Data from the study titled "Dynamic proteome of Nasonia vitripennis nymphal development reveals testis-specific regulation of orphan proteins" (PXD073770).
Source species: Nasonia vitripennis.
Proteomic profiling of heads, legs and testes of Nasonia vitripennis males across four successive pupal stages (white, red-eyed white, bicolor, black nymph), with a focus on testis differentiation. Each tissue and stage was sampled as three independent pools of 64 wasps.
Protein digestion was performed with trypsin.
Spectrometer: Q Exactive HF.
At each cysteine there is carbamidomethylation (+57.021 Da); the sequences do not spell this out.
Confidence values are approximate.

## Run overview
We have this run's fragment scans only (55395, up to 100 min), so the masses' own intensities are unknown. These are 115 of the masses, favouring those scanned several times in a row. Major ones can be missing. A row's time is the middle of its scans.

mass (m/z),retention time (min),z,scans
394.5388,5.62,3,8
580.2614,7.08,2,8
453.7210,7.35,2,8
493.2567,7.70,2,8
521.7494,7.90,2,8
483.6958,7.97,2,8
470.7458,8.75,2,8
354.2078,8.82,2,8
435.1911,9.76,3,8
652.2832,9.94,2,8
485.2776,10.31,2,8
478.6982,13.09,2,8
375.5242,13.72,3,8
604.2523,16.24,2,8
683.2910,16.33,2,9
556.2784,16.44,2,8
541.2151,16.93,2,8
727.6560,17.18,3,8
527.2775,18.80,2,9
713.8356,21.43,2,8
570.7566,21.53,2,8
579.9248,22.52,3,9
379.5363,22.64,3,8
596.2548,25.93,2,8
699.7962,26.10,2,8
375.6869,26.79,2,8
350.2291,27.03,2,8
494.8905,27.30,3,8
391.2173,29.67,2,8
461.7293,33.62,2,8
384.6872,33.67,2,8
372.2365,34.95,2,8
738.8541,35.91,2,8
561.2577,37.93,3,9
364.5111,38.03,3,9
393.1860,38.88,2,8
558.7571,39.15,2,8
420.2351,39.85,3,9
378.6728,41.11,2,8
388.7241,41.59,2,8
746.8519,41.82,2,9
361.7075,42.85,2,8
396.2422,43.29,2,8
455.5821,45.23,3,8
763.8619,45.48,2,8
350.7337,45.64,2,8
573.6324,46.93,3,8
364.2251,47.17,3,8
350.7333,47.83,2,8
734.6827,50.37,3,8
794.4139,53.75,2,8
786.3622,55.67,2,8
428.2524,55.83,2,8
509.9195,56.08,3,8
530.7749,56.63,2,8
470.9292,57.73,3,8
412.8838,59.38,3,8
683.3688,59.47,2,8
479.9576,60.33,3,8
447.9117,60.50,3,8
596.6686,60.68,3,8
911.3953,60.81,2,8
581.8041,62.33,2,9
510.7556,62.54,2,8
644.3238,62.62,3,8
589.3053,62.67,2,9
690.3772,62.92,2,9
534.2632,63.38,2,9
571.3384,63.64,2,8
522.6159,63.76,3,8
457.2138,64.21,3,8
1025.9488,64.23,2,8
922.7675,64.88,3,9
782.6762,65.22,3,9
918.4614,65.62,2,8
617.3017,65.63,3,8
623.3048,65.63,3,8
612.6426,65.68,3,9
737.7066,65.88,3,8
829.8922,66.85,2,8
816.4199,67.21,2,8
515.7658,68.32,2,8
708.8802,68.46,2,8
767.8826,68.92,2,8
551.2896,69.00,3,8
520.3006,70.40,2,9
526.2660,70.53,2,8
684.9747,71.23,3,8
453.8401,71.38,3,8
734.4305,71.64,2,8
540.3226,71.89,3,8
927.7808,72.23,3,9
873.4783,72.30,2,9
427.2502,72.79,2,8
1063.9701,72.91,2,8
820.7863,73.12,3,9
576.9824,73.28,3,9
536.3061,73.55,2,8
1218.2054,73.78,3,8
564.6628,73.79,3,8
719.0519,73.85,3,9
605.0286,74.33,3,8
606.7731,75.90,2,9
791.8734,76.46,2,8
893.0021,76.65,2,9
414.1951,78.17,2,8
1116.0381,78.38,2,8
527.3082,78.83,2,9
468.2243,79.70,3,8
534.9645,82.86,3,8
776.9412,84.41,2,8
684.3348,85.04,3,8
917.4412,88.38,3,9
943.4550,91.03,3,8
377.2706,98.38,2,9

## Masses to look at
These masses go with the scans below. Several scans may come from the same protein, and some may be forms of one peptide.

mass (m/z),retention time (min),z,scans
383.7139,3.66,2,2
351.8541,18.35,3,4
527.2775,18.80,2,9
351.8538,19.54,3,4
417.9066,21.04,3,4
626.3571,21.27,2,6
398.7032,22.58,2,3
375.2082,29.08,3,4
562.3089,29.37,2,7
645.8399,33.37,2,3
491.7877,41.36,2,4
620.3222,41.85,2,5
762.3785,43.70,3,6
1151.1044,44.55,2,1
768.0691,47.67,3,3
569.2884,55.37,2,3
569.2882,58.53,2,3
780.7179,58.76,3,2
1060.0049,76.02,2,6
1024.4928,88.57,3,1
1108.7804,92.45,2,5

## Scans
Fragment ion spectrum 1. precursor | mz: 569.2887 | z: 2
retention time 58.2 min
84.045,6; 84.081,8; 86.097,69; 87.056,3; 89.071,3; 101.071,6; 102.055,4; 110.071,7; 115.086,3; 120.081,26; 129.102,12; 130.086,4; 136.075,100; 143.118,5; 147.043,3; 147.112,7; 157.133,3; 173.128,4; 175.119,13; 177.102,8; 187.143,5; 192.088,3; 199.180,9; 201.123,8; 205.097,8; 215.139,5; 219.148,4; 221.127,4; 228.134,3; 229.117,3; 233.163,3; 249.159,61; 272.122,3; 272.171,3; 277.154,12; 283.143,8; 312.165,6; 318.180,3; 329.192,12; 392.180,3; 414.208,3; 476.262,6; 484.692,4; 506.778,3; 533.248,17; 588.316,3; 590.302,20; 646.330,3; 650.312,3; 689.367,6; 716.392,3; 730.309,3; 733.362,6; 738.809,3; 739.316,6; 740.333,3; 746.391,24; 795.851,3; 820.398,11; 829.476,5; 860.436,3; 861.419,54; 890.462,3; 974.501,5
Fragment ions: 175.119 (y1 +R), 329.192 (y3 +PG), 476.262 (y4 +F), 590.302 (y5 +N), 689.367 (y6 +V), 746.391 (y7 +G), 861.419 (y8 +N[+0.9840]), 974.501 (y9 +L), 277.154 (b2 +YL), 392.180 (b3 +N[+0.9840]), 312.165 (y3-NH3), 249.159 (a2), 201.123 (LN[+0.9840]-CO internal), 229.117 (LN[+0.9840] internal), 272.122 (N[+0.9840]GV internal), 86.097 (immonium L/I), 87.056 (immonium N), 120.081 (immonium F), 136.075 (immonium Y)
Plausible peptides:
1. YLN[+0.9840]GVNFPGR	0.99

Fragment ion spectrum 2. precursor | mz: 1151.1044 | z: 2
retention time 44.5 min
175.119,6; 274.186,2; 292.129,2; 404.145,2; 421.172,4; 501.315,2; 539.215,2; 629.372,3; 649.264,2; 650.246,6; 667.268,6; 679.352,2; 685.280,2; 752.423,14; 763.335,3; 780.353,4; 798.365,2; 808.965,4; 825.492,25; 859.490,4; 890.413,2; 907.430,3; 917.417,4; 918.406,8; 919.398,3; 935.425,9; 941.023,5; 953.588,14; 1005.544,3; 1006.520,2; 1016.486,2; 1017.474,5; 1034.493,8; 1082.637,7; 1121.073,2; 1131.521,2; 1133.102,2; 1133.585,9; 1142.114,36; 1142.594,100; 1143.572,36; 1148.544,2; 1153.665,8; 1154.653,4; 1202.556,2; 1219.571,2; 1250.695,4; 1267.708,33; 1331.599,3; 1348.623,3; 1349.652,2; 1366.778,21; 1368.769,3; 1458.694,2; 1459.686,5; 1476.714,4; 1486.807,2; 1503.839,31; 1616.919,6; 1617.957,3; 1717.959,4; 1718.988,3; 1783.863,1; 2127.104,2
Fragment ions: 175.119 (y1 +R), 274.186 (y2 +V), 501.315 (y5 +GAV), 629.372 (y6 +Q), 825.492 (y8 +PV), 953.588 (y9 +K), 1082.637 (y10 +E), 1153.665 (y11 +A), 1267.708 (y12 +N), 1366.778 (y13 +V), 1503.839 (y14 +H), 752.423 (y14^2+), 1616.919 (y15 +I), 808.965 (y15^2+), 1717.959 (y16 +T), 859.490 (y16^2+), 941.023 (y17^2+ +Y), 1005.544 (y18^2+ +E), 292.129 (b2 +QY), 421.172 (b3 +E), 685.280 (b5 +YT), 798.365 (b6 +I), 935.425 (b7 +H), 1034.493 (b8 +V), 1148.544 (b9 +N), 1219.571 (b10 +A), 1348.623 (b11 +E), 1476.714 (b12 +K), 2127.104 (b19), 1250.695 (y12-NH3), 1486.807 (y14-NH3), 404.145 (b3-NH3), 667.268 (b5-H2O), 780.353 (b6-H2O), 917.417 (b7-H2O), 918.406 (b7-NH3), 1016.486 (b8-H2O), 1017.474 (b8-NH3), 1131.521 (b9-NH3), 1202.556 (b10-NH3), 1331.599 (b11-NH3), 1458.694 (b12-H2O), 1459.686 (b12-NH3), 1783.863 (b15-NH3), 907.430 (a7), 1142.594 (precursor-NH3^2+)
Plausible peptides:
1. QYEYTIHVNAEKPVQGAVVR	0.99

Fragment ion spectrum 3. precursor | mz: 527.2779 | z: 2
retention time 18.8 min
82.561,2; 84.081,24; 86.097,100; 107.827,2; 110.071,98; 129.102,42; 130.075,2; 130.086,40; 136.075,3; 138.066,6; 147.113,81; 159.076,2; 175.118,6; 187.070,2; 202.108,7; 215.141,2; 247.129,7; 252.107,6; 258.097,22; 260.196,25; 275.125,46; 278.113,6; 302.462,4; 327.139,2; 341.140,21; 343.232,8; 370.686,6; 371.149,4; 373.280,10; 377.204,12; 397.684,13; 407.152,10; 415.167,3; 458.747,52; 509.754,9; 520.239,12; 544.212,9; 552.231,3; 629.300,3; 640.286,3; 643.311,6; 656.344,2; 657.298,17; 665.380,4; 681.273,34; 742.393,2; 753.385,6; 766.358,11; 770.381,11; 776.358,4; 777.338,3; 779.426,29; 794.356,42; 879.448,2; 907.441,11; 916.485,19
Fragment ions: 147.113 (y1 +K), 260.196 (y2 +I), 373.280 (y3 +L), 665.380 (y5 +YE), 779.426 (y6 +N), 916.485 (y7 +H), 458.747 (y7^2+), 275.125 (b2 +HH), 552.231 (b4 +NY), 681.273 (b5 +E), 341.140 (b5^2+), 794.356 (b6 +L), 397.684 (b6^2+), 907.441 (b7 +I), 129.102 (y1-H2O), 130.086 (y1-NH3), 247.129 (a2), 766.358 (a6), 879.448 (a7), 252.107 (HN internal), 278.113 (NY internal), 407.152 (NYE internal), 520.239 (NYEL internal), 544.212 (HNYE internal), 84.081 (immonium K-NH3), 86.097 (immonium L/I), 110.071 (immonium H), 136.075 (immonium Y)
Plausible peptides:
1. HHNYELIK	0.99

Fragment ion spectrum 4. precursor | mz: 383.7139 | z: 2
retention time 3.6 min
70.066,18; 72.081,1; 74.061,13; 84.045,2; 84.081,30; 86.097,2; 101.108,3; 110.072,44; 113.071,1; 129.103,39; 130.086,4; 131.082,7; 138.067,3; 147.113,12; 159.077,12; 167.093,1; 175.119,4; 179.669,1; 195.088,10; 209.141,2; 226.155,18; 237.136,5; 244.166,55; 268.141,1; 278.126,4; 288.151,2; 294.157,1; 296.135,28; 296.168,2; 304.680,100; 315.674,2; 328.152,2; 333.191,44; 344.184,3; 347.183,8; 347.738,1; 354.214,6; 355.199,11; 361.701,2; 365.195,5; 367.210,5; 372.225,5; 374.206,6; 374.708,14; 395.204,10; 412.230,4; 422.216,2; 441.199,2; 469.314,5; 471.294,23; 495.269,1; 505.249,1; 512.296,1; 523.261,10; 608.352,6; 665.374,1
Fragment ions: 147.113 (y1 +K), 244.166 (y2 +P), 372.225 (y3 +Q), 471.294 (y4 +V), 608.352 (y5 +H), 304.680 (y5^2+), 665.374 (y6 +G), 333.191 (y6^2+), 159.077 (b2 +TG), 296.135 (b3 +H), 395.204 (b4 +V), 523.261 (b5 +Q), 129.103 (y1-H2O), 130.086 (y1-NH3), 226.155 (y2-H2O), 354.214 (y3-H2O), 355.199 (y3-NH3), 296.168 (y5-NH3^2+), 278.126 (b3-H2O), 505.249 (b5-H2O), 74.061 (a1), 131.082 (a2), 268.141 (a3), 367.210 (a4), 495.269 (a5), 374.708 (precursor-H2O^2+), 167.093 (GH-CO internal), 195.088 (GH internal), 209.141 (HV-CO internal), 237.136 (HV internal), 294.157 (GHV internal), 365.195 (HVQ internal), 422.216 (GHVQ internal), 70.066 (immonium P), 72.081 (immonium V), 84.045 (immonium Q-NH3), 84.081 (immonium K-NH3), 101.108 (immonium K), 110.072 (immonium H)
Plausible peptides:
1. TGHVQPK	0.99

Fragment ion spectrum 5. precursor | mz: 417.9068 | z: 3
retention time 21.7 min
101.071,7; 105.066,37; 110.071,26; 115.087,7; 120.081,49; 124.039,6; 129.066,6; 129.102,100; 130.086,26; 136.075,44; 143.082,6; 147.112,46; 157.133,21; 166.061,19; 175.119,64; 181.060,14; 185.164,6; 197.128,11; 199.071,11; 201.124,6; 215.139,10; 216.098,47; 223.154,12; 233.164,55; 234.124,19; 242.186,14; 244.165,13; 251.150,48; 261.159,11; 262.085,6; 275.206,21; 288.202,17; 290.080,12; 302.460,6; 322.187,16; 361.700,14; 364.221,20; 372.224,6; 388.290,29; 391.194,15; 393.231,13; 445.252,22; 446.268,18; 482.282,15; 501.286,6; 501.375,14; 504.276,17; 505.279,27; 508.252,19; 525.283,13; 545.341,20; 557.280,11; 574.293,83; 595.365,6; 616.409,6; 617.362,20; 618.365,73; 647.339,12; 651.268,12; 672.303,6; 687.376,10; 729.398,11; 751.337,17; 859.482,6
Fragment ions: 147.112 (y1 +K), 275.206 (y2 +K), 388.290 (y3 +L), 501.375 (y4 +I), 616.409 (y5 +D), 859.482 (y7 +DQ), 501.286 (y9^2+ +AA), 251.150 (b2 +LH), 322.187 (b3 +A), 508.252 (b5 +AD), 751.337 (b7 +QD), 129.102 (y1-H2O), 130.086 (y1-NH3), 364.221 (y6-NH3^2+), 223.154 (a2), 101.071 (immonium Q), 110.071 (immonium H)
Plausible peptides:
1. LHAADQDILKK	0.99

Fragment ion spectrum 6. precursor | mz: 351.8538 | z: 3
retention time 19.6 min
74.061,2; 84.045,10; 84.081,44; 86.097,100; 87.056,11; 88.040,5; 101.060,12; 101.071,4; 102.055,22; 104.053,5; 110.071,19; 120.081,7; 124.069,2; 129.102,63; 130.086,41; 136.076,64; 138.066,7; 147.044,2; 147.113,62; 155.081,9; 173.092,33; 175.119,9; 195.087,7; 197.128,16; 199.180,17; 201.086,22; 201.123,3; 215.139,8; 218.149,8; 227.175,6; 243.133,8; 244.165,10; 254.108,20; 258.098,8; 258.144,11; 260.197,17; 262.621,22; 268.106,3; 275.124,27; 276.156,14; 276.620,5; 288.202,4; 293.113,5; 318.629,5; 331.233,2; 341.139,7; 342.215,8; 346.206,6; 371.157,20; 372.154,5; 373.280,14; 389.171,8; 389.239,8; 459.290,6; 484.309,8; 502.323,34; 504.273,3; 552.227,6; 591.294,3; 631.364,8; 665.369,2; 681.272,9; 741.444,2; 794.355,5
Same neutral mass as scan 3, in a different charge state. The peaks in common include that scan's b2, b4, b5, b5^2+, b6, y1, y2 and y3.
Fragment ions: 147.113 (y1 +K), 74.061 (y1^2+), 260.197 (y2 +I), 373.280 (y3 +L), 502.323 (y4 +E), 275.124 (b2 +HH), 138.066 (b2^2+), 389.171 (b3 +N), 195.087 (b3^2+), 552.227 (b4 +Y), 276.620 (b4^2+), 681.272 (b5 +E), 341.139 (b5^2+), 794.355 (b6 +L), 129.102 (y1-H2O), 130.086 (y1-NH3), 484.309 (y4-H2O), 371.157 (b3-H2O), 268.106 (b4-NH3^2+), 199.180 (LI-CO internal), 215.139 (EL-CO internal), 227.175 (LI internal), 243.133 (EL internal), 293.113 (YE internal), 84.045 (immonium E-H2O), 84.081 (immonium K-NH3), 86.097 (immonium L/I), 87.056 (immonium N), 102.055 (immonium E), 110.071 (immonium H), 136.076 (immonium Y)
Plausible peptides:
1. HHNYELIK	0.99

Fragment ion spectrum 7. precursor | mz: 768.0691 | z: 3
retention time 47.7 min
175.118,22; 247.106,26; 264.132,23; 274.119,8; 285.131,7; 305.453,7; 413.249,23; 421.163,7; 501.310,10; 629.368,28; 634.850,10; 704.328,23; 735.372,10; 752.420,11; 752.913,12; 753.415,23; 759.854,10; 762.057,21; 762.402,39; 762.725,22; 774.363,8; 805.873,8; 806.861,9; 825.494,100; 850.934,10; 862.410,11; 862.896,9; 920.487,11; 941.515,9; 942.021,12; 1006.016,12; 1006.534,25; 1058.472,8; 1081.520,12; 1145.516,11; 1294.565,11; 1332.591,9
Compared with scan 2, the neutral mass is about 0.99 Da heavier. Shared peaks include that scan's b3, y1, y5, y6 and y8. Moved by the same mass, divided by the ion's charge: scan 2's y14^2+ to 752.913, y17^2+ to 941.515.
Fragment ions: 175.118 (y1 +R), 501.310 (y5), 629.368 (y6 +Q), 825.494 (y8 +PV), 413.249 (y8^2+), 634.850 (y12^2+), 752.913 (y14^2+ +HV), 941.515 (y17^2+ +YTI), 1006.016 (y18^2+ +E), 421.163 (b3 +QYE), 274.119 (b2-H2O), 1332.591 (b11-NH3), 264.132 (a2), 762.057 (precursor-H2O^3+), 762.402 (precursor-NH3^3+), 942.021 (y17^2+ 13C)
Plausible peptides:
1. QYEYTIHVN[+0.9840]AEKPVQGAVVR	0.80
2. anything else	0.20

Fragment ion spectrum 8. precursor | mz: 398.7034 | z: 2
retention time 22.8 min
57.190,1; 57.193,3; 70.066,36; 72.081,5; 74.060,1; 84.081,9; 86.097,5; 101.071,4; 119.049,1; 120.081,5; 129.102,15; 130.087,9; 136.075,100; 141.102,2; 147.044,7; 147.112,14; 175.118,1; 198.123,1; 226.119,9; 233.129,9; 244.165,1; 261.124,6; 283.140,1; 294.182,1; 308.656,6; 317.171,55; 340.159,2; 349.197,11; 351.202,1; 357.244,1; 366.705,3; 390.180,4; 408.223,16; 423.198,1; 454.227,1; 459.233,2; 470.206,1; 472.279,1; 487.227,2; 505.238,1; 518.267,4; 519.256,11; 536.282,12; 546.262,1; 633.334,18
Fragment ions: 147.112 (y1 +K), 294.182 (y2 +F), 351.202 (y3 +G), 408.223 (y4 +G), 536.282 (y5 +Q), 633.334 (y6 +P), 317.171 (y6^2+), 261.124 (b2 +YP), 129.102 (y1-H2O), 130.087 (y1-NH3), 519.256 (y5-NH3), 308.656 (y6-NH3^2+), 233.129 (a2), 198.123 (PQ-CO internal), 226.119 (PQ internal), 283.140 (PQG internal), 340.159 (PQGG internal), 487.227 (PQGGF internal), 70.066 (immonium P), 84.081 (immonium K-NH3), 101.071 (immonium Q), 120.081 (immonium F), 136.075 (immonium Y)
Plausible peptides:
1. YPQGGFK	0.99

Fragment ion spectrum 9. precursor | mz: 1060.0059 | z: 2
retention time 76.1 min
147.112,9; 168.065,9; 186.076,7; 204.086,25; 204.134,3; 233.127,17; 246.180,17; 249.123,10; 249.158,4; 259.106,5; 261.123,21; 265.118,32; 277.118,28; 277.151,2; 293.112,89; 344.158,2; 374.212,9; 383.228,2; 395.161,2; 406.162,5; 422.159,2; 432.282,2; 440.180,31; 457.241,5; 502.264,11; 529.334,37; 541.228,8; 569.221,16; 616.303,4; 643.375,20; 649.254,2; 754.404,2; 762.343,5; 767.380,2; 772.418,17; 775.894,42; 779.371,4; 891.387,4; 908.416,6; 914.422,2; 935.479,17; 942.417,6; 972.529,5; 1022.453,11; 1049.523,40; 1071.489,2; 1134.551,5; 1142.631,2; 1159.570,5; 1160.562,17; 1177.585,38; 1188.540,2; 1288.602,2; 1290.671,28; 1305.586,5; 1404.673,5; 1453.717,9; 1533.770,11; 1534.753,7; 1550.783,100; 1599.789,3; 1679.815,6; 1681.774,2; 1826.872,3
Fragment ions: 147.112 (y1 +K), 246.180 (y2 +V), 432.282 (y4 +SV), 529.334 (y5 +P), 643.375 (y6 +N), 772.418 (y7 +E), 935.479 (y8 +Y), 1049.523 (y9 +N), 1177.585 (y10 +Q), 1290.671 (y11 +L), 1453.717 (y12 +Y), 1550.783 (y13 +P), 775.894 (y13^2+), 1679.815 (y14 +E), 1826.872 (y15 +F), 293.112 (b2 +YE), 440.180 (b3 +F), 569.221 (b4 +E), 942.417 (b7 +PYL), 754.404 (y7-H2O), 1159.570 (y10-H2O), 1160.562 (y10-NH3), 1533.770 (y13-NH3), 767.380 (y13-NH3^2+), 265.118 (a2), 541.228 (a4), 914.422 (a7), 233.127 (PY-CO internal), 249.123 (EF-CO internal), 259.106 (EF-H2O internal), 261.123 (PY internal), 277.118 (EF internal), 383.228 (PSVV internal), 406.162 (EFE internal), 502.264 (PYLQ internal), 616.303 (PYLQN internal), 779.371 (PYLQNY internal)
Plausible peptides:
1. YEFEPYLQNYENPSVVK	0.99

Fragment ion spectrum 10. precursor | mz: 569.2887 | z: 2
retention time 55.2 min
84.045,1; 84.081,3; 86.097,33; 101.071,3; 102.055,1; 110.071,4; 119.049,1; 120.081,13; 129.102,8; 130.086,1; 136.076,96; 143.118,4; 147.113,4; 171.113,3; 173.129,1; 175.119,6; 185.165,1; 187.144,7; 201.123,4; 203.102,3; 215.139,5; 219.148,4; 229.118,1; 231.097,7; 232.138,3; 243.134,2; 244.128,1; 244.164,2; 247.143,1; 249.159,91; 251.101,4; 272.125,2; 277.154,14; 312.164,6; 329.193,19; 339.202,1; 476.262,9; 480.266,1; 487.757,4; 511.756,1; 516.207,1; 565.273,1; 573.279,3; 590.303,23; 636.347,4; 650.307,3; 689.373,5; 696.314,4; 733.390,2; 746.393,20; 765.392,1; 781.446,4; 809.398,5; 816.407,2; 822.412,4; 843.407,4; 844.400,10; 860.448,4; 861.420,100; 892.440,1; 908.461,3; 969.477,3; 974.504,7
Same precursor as scan 1, but 3 min earlier. Shared peaks include that scan's y1, y3, y4, y5, y6, y7, y8 and y9.
Fragment ions: 175.119 (y1 +R), 232.138 (y2 +G), 329.193 (y3 +P), 476.262 (y4 +F), 590.303 (y5 +N), 689.373 (y6 +V), 746.393 (y7 +G), 861.420 (y8 +N[+0.9840]), 974.504 (y9 +L), 487.757 (y9^2+), 277.154 (b2 +YL), 312.164 (y3-NH3), 573.279 (y5-NH3), 844.400 (y8-NH3), 249.159 (a2), 201.123 (LN[+0.9840]-CO internal), 229.118 (LN[+0.9840] internal), 272.125 (N[+0.9840]GV internal), 86.097 (immonium L/I), 120.081 (immonium F), 136.076 (immonium Y)
Plausible peptides:
1. YLN[+0.9840]GVNFPGR	0.99

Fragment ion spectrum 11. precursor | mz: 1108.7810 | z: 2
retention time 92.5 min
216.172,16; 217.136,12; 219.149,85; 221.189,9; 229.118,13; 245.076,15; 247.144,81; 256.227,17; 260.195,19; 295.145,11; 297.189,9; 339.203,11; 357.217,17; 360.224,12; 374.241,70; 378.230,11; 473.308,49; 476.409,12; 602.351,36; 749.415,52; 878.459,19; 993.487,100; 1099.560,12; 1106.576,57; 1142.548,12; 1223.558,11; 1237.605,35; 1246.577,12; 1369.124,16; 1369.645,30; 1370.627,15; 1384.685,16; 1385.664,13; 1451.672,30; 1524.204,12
Fragment ions: -
Plausible peptides: no reliable match

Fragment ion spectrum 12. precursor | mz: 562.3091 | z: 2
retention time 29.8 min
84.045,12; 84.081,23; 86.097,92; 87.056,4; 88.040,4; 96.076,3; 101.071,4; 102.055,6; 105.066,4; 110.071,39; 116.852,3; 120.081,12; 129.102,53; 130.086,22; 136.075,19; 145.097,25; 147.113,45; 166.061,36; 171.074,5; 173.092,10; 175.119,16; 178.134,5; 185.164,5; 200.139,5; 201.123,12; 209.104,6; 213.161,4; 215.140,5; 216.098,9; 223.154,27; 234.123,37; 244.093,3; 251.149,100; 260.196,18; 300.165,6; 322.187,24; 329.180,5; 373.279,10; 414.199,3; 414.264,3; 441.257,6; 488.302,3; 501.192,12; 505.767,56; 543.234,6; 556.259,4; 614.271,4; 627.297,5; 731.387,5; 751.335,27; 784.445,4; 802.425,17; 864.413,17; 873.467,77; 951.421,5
Relative to scan 5, this peptide measures about 128.09 Da lighter. Recurring here: scan 5's b2, b3, b7 and y1. Shifted by that mass: scan 5's y3 to 260.196 (y2 here), y4 to 373.279 (y3 here), y5 to 488.302 (y4 here), y7 to 731.387 (y6 here).
Fragment ions: 147.113 (y1 +K), 260.196 (y2 +L), 373.279 (y3 +I), 488.302 (y4 +D), 731.387 (y6 +DQ), 802.425 (y7 +A), 873.467 (y8 +A), 505.767 (y9^2+ +H), 251.149 (b2 +LH), 322.187 (b3 +A), 751.335 (b7), 864.413 (b8 +I), 129.102 (y1-H2O), 130.086 (y1-NH3), 223.154 (a2), 209.104 (HA internal), 216.098 (DQ-CO internal), 244.093 (DQ internal), 84.045 (immonium Q-NH3), 84.081 (immonium K-NH3), 86.097 (immonium L/I), 88.040 (immonium D), 101.071 (immonium Q), 110.071 (immonium H)
Plausible peptides:
1. LHAADQDILK	0.99

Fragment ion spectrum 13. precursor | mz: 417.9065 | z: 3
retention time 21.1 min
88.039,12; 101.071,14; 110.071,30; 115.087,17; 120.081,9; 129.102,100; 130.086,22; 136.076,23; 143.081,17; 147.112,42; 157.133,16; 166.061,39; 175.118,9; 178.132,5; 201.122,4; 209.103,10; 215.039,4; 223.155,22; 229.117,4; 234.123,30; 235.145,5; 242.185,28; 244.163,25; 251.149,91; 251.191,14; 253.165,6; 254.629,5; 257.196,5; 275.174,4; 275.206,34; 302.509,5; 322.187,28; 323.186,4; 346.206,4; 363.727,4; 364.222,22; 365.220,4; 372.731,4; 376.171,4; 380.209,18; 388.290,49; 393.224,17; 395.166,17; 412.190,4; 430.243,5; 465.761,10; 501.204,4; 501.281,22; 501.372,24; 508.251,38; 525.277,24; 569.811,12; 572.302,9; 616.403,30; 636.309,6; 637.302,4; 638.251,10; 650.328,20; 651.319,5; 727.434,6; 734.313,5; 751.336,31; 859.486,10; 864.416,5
The same precursor as scan 5. Recurring here: scan 5's b7, y1, y2, y3, y4, y5, y7 and y9^2+.
Fragment ions: 147.112 (y1 +K), 275.206 (y2 +K), 388.290 (y3 +L), 501.372 (y4 +I), 251.191 (y4^2+), 616.403 (y5 +D), 372.731 (y6^2+ +Q), 859.486 (y7 +D), 430.243 (y7^2+), 465.761 (y8^2+ +A), 501.281 (y9^2+ +A), 569.811 (y10^2+ +H), 380.209 (y10^3+), 251.149 (b2 +LH), 322.187 (b3 +A), 393.224 (b4 +A), 508.251 (b5 +D), 254.629 (b5^2+), 636.309 (b6 +Q), 751.336 (b7 +D), 376.171 (b7^2+), 864.416 (b8 +I), 129.102 (y1-H2O), 130.086 (y1-NH3), 257.196 (y2-H2O), 727.434 (y6-NH3), 363.727 (y6-H2O^2+), 364.222 (y6-NH3^2+), 734.313 (b7-NH3), 223.155 (a2), 115.087 (AA-CO internal), 143.081 (AA internal), 201.122 (DI-CO internal), 209.103 (HA internal), 229.117 (DI internal), 242.185 (LK internal), 395.166 (HAAD internal), 88.039 (immonium D), 101.071 (immonium Q), 110.071 (immonium H)
Plausible peptides:
1. LHAADQDILKK	0.99

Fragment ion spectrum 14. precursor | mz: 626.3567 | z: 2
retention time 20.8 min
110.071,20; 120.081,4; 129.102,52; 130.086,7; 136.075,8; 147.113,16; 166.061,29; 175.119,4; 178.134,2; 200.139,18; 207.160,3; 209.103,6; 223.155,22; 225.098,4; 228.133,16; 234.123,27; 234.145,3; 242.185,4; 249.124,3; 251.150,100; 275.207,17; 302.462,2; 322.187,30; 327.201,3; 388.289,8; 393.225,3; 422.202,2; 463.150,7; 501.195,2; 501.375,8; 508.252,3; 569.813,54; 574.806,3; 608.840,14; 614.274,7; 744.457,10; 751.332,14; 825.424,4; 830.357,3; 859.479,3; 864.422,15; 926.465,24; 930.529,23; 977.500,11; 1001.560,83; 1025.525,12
The same neutral mass as scan 5, at another charge. Shared peaks include scan 5's b3, b5, b7, y1, y2, y3, y4 and y7.
Fragment ions: 147.113 (y1 +K), 275.207 (y2 +K), 388.289 (y3 +L), 501.375 (y4 +I), 744.457 (y6 +QD), 859.479 (y7 +D), 930.529 (y8 +A), 1001.560 (y9 +A), 569.813 (y10^2+ +H), 251.150 (b2 +LH), 322.187 (b3 +A), 393.225 (b4 +A), 508.252 (b5 +D), 751.332 (b7 +QD), 864.422 (b8 +I), 977.500 (b9 +L), 129.102 (y1-H2O), 130.086 (y1-NH3), 223.155 (a2), 209.103 (HA internal), 242.185 (LK internal), 110.071 (immonium H)
Plausible peptides:
1. LHAADQDILKK	0.99

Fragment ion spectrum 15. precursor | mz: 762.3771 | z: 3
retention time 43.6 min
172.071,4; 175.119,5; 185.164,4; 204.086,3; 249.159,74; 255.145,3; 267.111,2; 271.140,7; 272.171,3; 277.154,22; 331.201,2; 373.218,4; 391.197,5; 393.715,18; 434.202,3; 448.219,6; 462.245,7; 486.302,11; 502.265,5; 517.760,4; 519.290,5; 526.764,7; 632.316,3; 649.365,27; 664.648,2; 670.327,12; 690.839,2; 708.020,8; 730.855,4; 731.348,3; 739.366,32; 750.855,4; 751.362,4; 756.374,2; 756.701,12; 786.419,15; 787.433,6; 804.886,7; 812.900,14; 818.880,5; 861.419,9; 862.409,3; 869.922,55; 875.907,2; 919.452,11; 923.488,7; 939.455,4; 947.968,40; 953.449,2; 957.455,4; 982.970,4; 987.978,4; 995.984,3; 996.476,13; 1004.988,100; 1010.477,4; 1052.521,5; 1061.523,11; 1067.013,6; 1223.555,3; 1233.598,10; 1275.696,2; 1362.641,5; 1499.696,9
Against scan 10, the neutral mass is about 1147.55 Da heavier. Recurring here: scan 10's b2 and y1. Moved by the same mass, divided by the ion's charge: that scan's y9^2+ to 1061.523 (y18^2+ here).
Fragment ions: 175.119 (y1 +R), 272.171 (y2 +P), 373.218 (y3 +T), 486.302 (y4 +I), 649.365 (y5 +Y), 786.419 (y6 +H), 393.715 (y6^2+), 923.488 (y7 +H), 462.245 (y7^2+), 1052.521 (y8 +E), 526.764 (y8^2+), 690.839 (y11^2+ +GRD), 739.366 (y12^2+ +P), 812.900 (y13^2+ +F), 869.922 (y14^2+ +N), 919.452 (y15^2+ +V), 947.968 (y16^2+ +G), 632.316 (y16^3+), 1004.988 (y17^2+ +N), 670.327 (y17^3+), 1061.523 (y18^2+ +L), 708.020 (y18^3+), 277.154 (b2 +YL), 391.197 (b3 +N), 448.219 (b4 +G), 1233.598 (b11), 1362.641 (b12 +E), 1499.696 (b13 +H), 818.880 (b14^2+ +H), 255.145 (y2-NH3), 517.760 (y8-H2O^2+), 730.855 (y12-NH3^2+), 939.455 (y16-NH3^2+), 995.984 (y17-H2O^2+), 996.476 (y17-NH3^2+), 249.159 (a2), 756.374 (precursor-H2O^3+), 756.701 (precursor-NH3^3+), 172.071 (NG internal), 271.140 (NGV internal)
Plausible peptides:
1. YLNGVNFPGRDEHHYITPR	0.98

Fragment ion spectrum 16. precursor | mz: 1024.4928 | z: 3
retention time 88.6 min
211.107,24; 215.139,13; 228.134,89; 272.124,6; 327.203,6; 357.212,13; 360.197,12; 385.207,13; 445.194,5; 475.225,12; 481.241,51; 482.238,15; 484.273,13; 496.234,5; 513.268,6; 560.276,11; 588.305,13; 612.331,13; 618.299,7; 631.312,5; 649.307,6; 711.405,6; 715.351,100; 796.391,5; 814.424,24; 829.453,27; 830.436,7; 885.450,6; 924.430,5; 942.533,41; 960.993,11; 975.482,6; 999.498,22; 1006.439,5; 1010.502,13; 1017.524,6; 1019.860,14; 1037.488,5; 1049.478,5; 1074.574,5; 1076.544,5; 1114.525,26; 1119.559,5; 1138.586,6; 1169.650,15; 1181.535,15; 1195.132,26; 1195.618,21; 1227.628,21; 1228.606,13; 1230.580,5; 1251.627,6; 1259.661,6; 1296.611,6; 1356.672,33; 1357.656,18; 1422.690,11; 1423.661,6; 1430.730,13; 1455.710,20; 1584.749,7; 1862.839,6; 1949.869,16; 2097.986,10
Fragment ions: 481.241 (y4), 618.299 (y5 +H), 715.351 (y6 +P), 814.424 (y7 +V), 885.450 (y8 +A), 999.498 (y9 +N), 1114.525 (y10 +D), 1227.628 (y11 +L), 1356.672 (y12 +E), 1455.710 (y13 +V), 1584.749 (y14 +E), 1862.839 (y16 +DY), 1949.869 (y17 +S), 1230.580 (y21^2+), 1422.690 (y25^2+), 228.134 (b2 +VQ), 327.203 (b3 +V), 612.331 (b6 +GDL), 711.405 (b7 +V), 211.107 (b2-NH3), 272.124 (VGD internal), 385.207 (VGDL internal)
Plausible peptides:
1. VQVGDLVTYFSDYEVELDNAVPHPVEH	0.99

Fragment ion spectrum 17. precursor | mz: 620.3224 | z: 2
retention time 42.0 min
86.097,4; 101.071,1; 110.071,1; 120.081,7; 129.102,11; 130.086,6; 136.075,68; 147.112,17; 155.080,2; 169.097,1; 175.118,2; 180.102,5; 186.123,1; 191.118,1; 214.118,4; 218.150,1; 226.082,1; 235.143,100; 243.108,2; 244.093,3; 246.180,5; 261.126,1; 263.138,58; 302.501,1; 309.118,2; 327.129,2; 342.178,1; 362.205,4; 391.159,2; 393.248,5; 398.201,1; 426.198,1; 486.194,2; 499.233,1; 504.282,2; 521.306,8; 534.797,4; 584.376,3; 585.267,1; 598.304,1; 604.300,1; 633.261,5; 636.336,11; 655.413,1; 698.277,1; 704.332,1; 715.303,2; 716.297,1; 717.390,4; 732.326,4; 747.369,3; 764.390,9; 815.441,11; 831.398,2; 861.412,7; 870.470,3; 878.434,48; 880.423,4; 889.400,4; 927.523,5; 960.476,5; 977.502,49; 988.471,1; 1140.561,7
Fragment ions: 147.112 (y1 +K), 246.180 (y2 +V), 393.248 (y3 +F), 521.306 (y4 +Q), 636.336 (y5 +D), 764.390 (y6 +Q), 878.434 (y7 +N), 977.502 (y8 +V), 1140.561 (y9 +Y), 263.138 (b2 +VY), 362.205 (b3 +V), 604.300 (b5 +NQ), 129.102 (y1-H2O), 130.086 (y1-NH3), 504.282 (y4-NH3), 747.369 (y6-NH3), 861.412 (y7-NH3), 960.476 (y8-NH3), 235.143 (a2), 186.123 (VN-CO internal), 214.118 (VN internal), 243.108 (NQ internal), 244.093 (QD internal), 342.178 (VNQ internal), 391.159 (DQF internal), 486.194 (NQDQ internal), 101.071 (immonium Q), 120.081 (immonium F), 136.075 (immonium Y)
Plausible peptides:
1. VYVNQDQFVK	0.99

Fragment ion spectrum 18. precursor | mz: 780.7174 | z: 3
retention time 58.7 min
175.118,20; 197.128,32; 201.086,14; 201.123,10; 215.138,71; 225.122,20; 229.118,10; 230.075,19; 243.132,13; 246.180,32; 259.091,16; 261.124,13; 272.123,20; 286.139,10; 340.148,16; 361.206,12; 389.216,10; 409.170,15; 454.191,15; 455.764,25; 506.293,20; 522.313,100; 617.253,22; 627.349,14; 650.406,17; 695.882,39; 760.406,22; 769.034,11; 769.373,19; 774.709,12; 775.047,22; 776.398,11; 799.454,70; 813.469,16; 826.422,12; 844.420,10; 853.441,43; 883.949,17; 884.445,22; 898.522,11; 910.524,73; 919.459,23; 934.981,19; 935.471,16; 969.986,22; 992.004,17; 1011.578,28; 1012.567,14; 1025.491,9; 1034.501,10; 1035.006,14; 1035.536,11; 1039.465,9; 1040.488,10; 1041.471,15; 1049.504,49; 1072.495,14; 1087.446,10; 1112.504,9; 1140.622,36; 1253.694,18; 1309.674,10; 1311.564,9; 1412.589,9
Fragment ions: 175.118 (y1 +R), 522.313 (y4 +PHL), 650.406 (y5 +K), 813.469 (y6 +Y), 910.524 (y7 +P), 455.764 (y7^2+), 1011.578 (y8 +T), 506.293 (y8^2+), 1140.622 (y9 +E), 1253.694 (y10 +I), 627.349 (y10^2+), 695.882 (y11^2+ +H), 760.406 (y12^2+ +E), 853.441 (y13^2+ +W), 934.981 (y14^2+ +Y), 992.004 (y15^2+ +N), 1049.504 (y16^2+ +D), 243.132 (b2 +EL), 1087.446 (b8), 1040.488 (y16-H2O^2+), 225.122 (b2-H2O), 340.148 (b3-H2O), 454.191 (b4-H2O), 617.253 (b5-H2O), 1311.564 (b10-H2O), 1412.589 (b11-H2O), 215.138 (a2), 774.709 (precursor-H2O^3+), 775.047 (precursor-NH3^3+), 201.123 (LD-CO internal), 229.118 (LD internal), 230.075 (DN internal), 261.124 (PY internal), 389.216 (PYK internal)
Plausible peptides:
1. ELDNYWEHIETPYKPHLR	0.99
Probable second peptide in the scan: AAEETADTLEGSEHVPVEIDVK (3+, m/z 780.38): 246.180 (y2), 272.123 (b3), 361.206 (y3), 799.454 (y7), 898.522 (y8)

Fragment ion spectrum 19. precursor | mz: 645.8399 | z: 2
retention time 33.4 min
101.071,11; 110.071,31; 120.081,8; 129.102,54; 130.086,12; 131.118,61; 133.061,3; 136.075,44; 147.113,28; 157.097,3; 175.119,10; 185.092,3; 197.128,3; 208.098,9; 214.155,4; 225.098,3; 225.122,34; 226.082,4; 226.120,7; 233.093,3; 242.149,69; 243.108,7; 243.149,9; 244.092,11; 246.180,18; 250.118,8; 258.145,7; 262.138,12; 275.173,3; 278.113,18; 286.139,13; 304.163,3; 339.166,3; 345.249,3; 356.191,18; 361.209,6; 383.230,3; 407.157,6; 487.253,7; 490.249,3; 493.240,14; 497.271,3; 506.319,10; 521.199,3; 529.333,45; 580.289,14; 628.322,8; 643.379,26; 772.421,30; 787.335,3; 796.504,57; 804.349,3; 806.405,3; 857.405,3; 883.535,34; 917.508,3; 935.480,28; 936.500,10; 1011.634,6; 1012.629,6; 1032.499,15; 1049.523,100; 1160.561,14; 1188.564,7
Against scan 9, this peptide measures about 828.33 Da lighter. Recurring here: scan 9's y1, y2, y5, y6, y7, y8 and y9.
Fragment ions: 147.113 (y1 +K), 246.180 (y2 +V), 345.249 (y3 +V), 529.333 (y5 +PS), 643.379 (y6 +N), 772.421 (y7 +E), 935.480 (y8 +Y), 1049.523 (y9 +N), 242.149 (b2 +LQ), 356.191 (b3 +N), 129.102 (y1-H2O), 130.086 (y1-NH3), 1032.499 (y9-NH3), 1160.561 (y10-NH3), 580.289 (y10-H2O^2+), 225.122 (b2-NH3), 339.166 (b3-NH3), 214.155 (a2), 157.097 (PS-CO internal), 185.092 (PS internal), 226.082 (EN-H2O internal), 243.108 (QN internal), 244.092 (EN internal), 250.118 (NY-CO internal), 278.113 (NY internal), 383.230 (PSVV internal), 407.157 (NYE internal), 521.199 (NYEN internal), 101.071 (immonium Q), 136.075 (immonium Y)
Plausible peptides:
1. LQNYENPSVVK	0.99

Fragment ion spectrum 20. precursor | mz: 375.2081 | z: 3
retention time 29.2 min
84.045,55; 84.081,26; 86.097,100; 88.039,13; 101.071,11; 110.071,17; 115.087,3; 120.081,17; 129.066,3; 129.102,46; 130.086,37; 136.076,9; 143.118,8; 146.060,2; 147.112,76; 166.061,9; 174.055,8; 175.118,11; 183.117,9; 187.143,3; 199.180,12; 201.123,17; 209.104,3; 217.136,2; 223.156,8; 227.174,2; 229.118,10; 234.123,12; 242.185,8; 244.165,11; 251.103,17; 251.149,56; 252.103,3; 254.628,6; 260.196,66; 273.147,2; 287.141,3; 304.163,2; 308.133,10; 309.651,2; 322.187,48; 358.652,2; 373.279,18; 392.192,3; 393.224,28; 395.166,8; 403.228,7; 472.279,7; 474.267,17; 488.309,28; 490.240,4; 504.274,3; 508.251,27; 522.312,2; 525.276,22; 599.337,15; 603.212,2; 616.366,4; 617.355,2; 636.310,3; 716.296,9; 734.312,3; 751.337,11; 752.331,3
Same neutral mass as scan 12, at another charge. The peaks in common include scan 12's b2, b3, b7, y1, y2, y3 and y4.
Fragment ions: 147.112 (y1 +K), 260.196 (y2 +L), 373.279 (y3 +I), 187.143 (y3^2+), 488.309 (y4 +D), 616.366 (y5 +Q), 251.149 (b2 +LH), 322.187 (b3 +A), 393.224 (b4 +A), 508.251 (b5 +D), 254.628 (b5^2+), 636.310 (b6 +Q), 751.337 (b7 +D), 129.102 (y1-H2O), 130.086 (y1-NH3), 242.185 (y2-H2O), 599.337 (y5-NH3), 490.240 (b5-H2O), 309.651 (b6-H2O^2+), 734.312 (b7-NH3), 223.156 (a2), 199.180 (IL-CO internal), 201.123 (DI-CO internal), 209.104 (HA internal), 227.174 (IL internal), 229.118 (DI internal), 395.166 (HAAD internal), 84.045 (immonium Q-NH3), 84.081 (immonium K-NH3), 86.097 (immonium L/I), 88.039 (immonium D), 101.071 (immonium Q), 110.071 (immonium H)
Plausible peptides:
1. LHAADQDILK	0.99

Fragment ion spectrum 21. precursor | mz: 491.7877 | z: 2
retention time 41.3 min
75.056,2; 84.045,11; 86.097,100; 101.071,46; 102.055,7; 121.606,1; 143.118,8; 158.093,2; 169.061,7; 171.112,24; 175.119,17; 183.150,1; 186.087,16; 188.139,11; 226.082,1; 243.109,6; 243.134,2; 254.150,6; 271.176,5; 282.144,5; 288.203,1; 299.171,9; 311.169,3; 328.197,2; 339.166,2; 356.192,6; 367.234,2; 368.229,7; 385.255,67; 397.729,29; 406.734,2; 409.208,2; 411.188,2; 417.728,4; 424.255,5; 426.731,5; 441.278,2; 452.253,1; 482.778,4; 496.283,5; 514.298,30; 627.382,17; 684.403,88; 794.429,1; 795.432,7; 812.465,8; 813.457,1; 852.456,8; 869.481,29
Fragment ions: 175.119 (y1 +R), 288.203 (y2 +I), 385.255 (y3 +P), 514.298 (y4 +E), 627.382 (y5 +L), 684.403 (y6 +G), 812.465 (y7 +Q), 406.734 (y7^2+), 869.481 (y8 +G), 171.112 (b2 +LG), 299.171 (b3 +Q), 356.192 (b4 +G), 158.093 (y1-NH3), 368.229 (y3-NH3), 496.283 (y4-H2O), 795.432 (y7-NH3), 397.729 (y7-H2O^2+), 852.456 (y8-NH3), 426.731 (y8-NH3^2+), 282.144 (b3-NH3), 339.166 (b4-NH3), 452.253 (b5-NH3), 143.118 (a2), 271.176 (a3), 328.197 (a4), 482.778 (precursor-H2O^2+), 186.087 (GQ internal), 243.109 (GQG internal), 243.134 (LE internal), 84.045 (immonium E-H2O), 86.097 (immonium L/I), 101.071 (immonium Q), 102.055 (immonium E)
Plausible peptides:
1. LGQGLEPIR	0.99

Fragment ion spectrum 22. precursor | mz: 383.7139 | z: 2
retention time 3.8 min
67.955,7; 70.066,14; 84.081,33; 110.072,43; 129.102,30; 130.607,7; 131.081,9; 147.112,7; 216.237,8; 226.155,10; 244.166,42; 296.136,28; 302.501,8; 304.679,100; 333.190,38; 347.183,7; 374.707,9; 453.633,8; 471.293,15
The same precursor as scan 4 and at about the same time. Recurring here: scan 4's b3, y1, y2, y4, y5^2+ and y6^2+.
Fragment ions: 147.112 (y1 +K), 244.166 (y2 +P), 471.293 (y4 +VQ), 304.679 (y5^2+ +H), 333.190 (y6^2+ +G), 296.136 (b3 +TGH), 129.102 (y1-H2O), 226.155 (y2-H2O), 131.081 (a2), 374.707 (precursor-H2O^2+), 70.066 (immonium P), 84.081 (immonium K-NH3), 110.072 (immonium H)
Plausible peptides:
1. TGHVQPK	0.99

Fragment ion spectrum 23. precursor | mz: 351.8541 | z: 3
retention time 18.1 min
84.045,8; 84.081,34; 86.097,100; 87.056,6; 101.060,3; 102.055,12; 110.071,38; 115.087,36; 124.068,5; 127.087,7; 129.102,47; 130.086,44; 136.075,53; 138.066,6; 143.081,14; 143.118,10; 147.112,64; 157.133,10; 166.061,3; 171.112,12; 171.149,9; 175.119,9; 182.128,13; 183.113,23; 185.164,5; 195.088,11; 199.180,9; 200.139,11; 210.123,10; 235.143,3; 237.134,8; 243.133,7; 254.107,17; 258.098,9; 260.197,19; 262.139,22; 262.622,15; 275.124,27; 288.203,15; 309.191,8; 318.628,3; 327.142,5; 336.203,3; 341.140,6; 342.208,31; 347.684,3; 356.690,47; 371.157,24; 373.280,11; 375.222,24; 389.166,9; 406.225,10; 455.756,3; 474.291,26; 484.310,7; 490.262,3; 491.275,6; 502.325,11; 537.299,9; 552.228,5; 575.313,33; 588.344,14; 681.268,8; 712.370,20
Same neutral mass as scan 3, at another charge. The peaks in common include that scan's b2, b4, b5, b5^2+, y1, y2 and y3.
Fragment ions: 147.112 (y1 +K), 260.197 (y2 +I), 373.280 (y3 +L), 502.325 (y4 +E), 275.124 (b2 +HH), 138.066 (b2^2+), 389.166 (b3 +N), 195.088 (b3^2+), 552.228 (b4 +Y), 681.268 (b5 +E), 341.140 (b5^2+), 129.102 (y1-H2O), 130.086 (y1-NH3), 484.310 (y4-H2O), 371.157 (b3-H2O), 243.133 (EL internal), 84.045 (immonium E-H2O), 84.081 (immonium K-NH3), 86.097 (immonium L/I), 87.056 (immonium N), 102.055 (immonium E), 110.071 (immonium H), 136.075 (immonium Y)
Plausible peptides:
1. HHNYELIK	0.99

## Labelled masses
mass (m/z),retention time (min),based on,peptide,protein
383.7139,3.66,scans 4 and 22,TGHVQPK,Uncharacterized protein (A0A7M7PXX6)
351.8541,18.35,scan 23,HHNYELIK,Uncharacterized protein (A0A7M7PXX6)
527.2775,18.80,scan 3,HHNYELIK,Uncharacterized protein (A0A7M7PXX6)
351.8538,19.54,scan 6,HHNYELIK,Uncharacterized protein (A0A7M7PXX6)
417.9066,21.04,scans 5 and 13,LHAADQDILKK,Uncharacterized protein (A0A7M7PXX6)
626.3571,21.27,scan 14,LHAADQDILKK,Uncharacterized protein (A0A7M7PXX6)
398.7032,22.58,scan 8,YPQGGFK,Uncharacterized protein (A0A7M7PXX6)
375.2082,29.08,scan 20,LHAADQDILK,Uncharacterized protein (A0A7M7PXX6)
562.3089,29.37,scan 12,LHAADQDILK,Uncharacterized protein (A0A7M7PXX6)
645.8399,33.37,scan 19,LQNYENPSVVK,Uncharacterized protein (A0A7M7PXX6)
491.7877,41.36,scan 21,LGQGLEPIR,Uncharacterized protein (A0A7M7PXX6)
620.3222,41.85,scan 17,VYVNQDQFVK,Uncharacterized protein (A0A7M7PXX6)
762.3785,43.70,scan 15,YLNGVNFPGRDEHHYITPR,Uncharacterized protein (A0A7M7PXX6)
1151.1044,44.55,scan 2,QYEYTIHVNAEKPVQGAVVR,Uncharacterized protein (A0A7M7PXX6)
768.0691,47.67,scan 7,QYEYTIHVN[+0.9840]AEKPVQGAVVR (uncertain),"Uncharacterized protein (A0A7M7PXX6), if the peptide is right"
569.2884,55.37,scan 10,YLN[+0.9840]GVNFPGR,Uncharacterized protein (A0A7M7PXX6)
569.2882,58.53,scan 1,YLN[+0.9840]GVNFPGR,Uncharacterized protein (A0A7M7PXX6)
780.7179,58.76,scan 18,ELDNYWEHIETPYKPHLR,Uncharacterized protein (A0A7M7PXX6)
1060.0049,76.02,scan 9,YEFEPYLQNYENPSVVK,Uncharacterized protein (A0A7M7PXX6)
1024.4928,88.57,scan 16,VQVGDLVTYFSDYEVELDNAVPHPVEH,Uncharacterized protein (A0A7M7PXX6)
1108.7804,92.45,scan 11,unlabelled,-

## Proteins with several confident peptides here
- Scans 1, 2, 3, 4, 5, 6, 8, 9, 10, 12, 13, 14, 15, 16, 17, 18, 19, 20, 21, 22 and 23: 14 peptides of Uncharacterized protein (A0A7M7PXX6). These scans cover residues 23-33, 60-76, 84-90, 130-139, 252-258, 292-345, 474-500 and 523-542 of its 937 residues. Scan 7 may belong here too.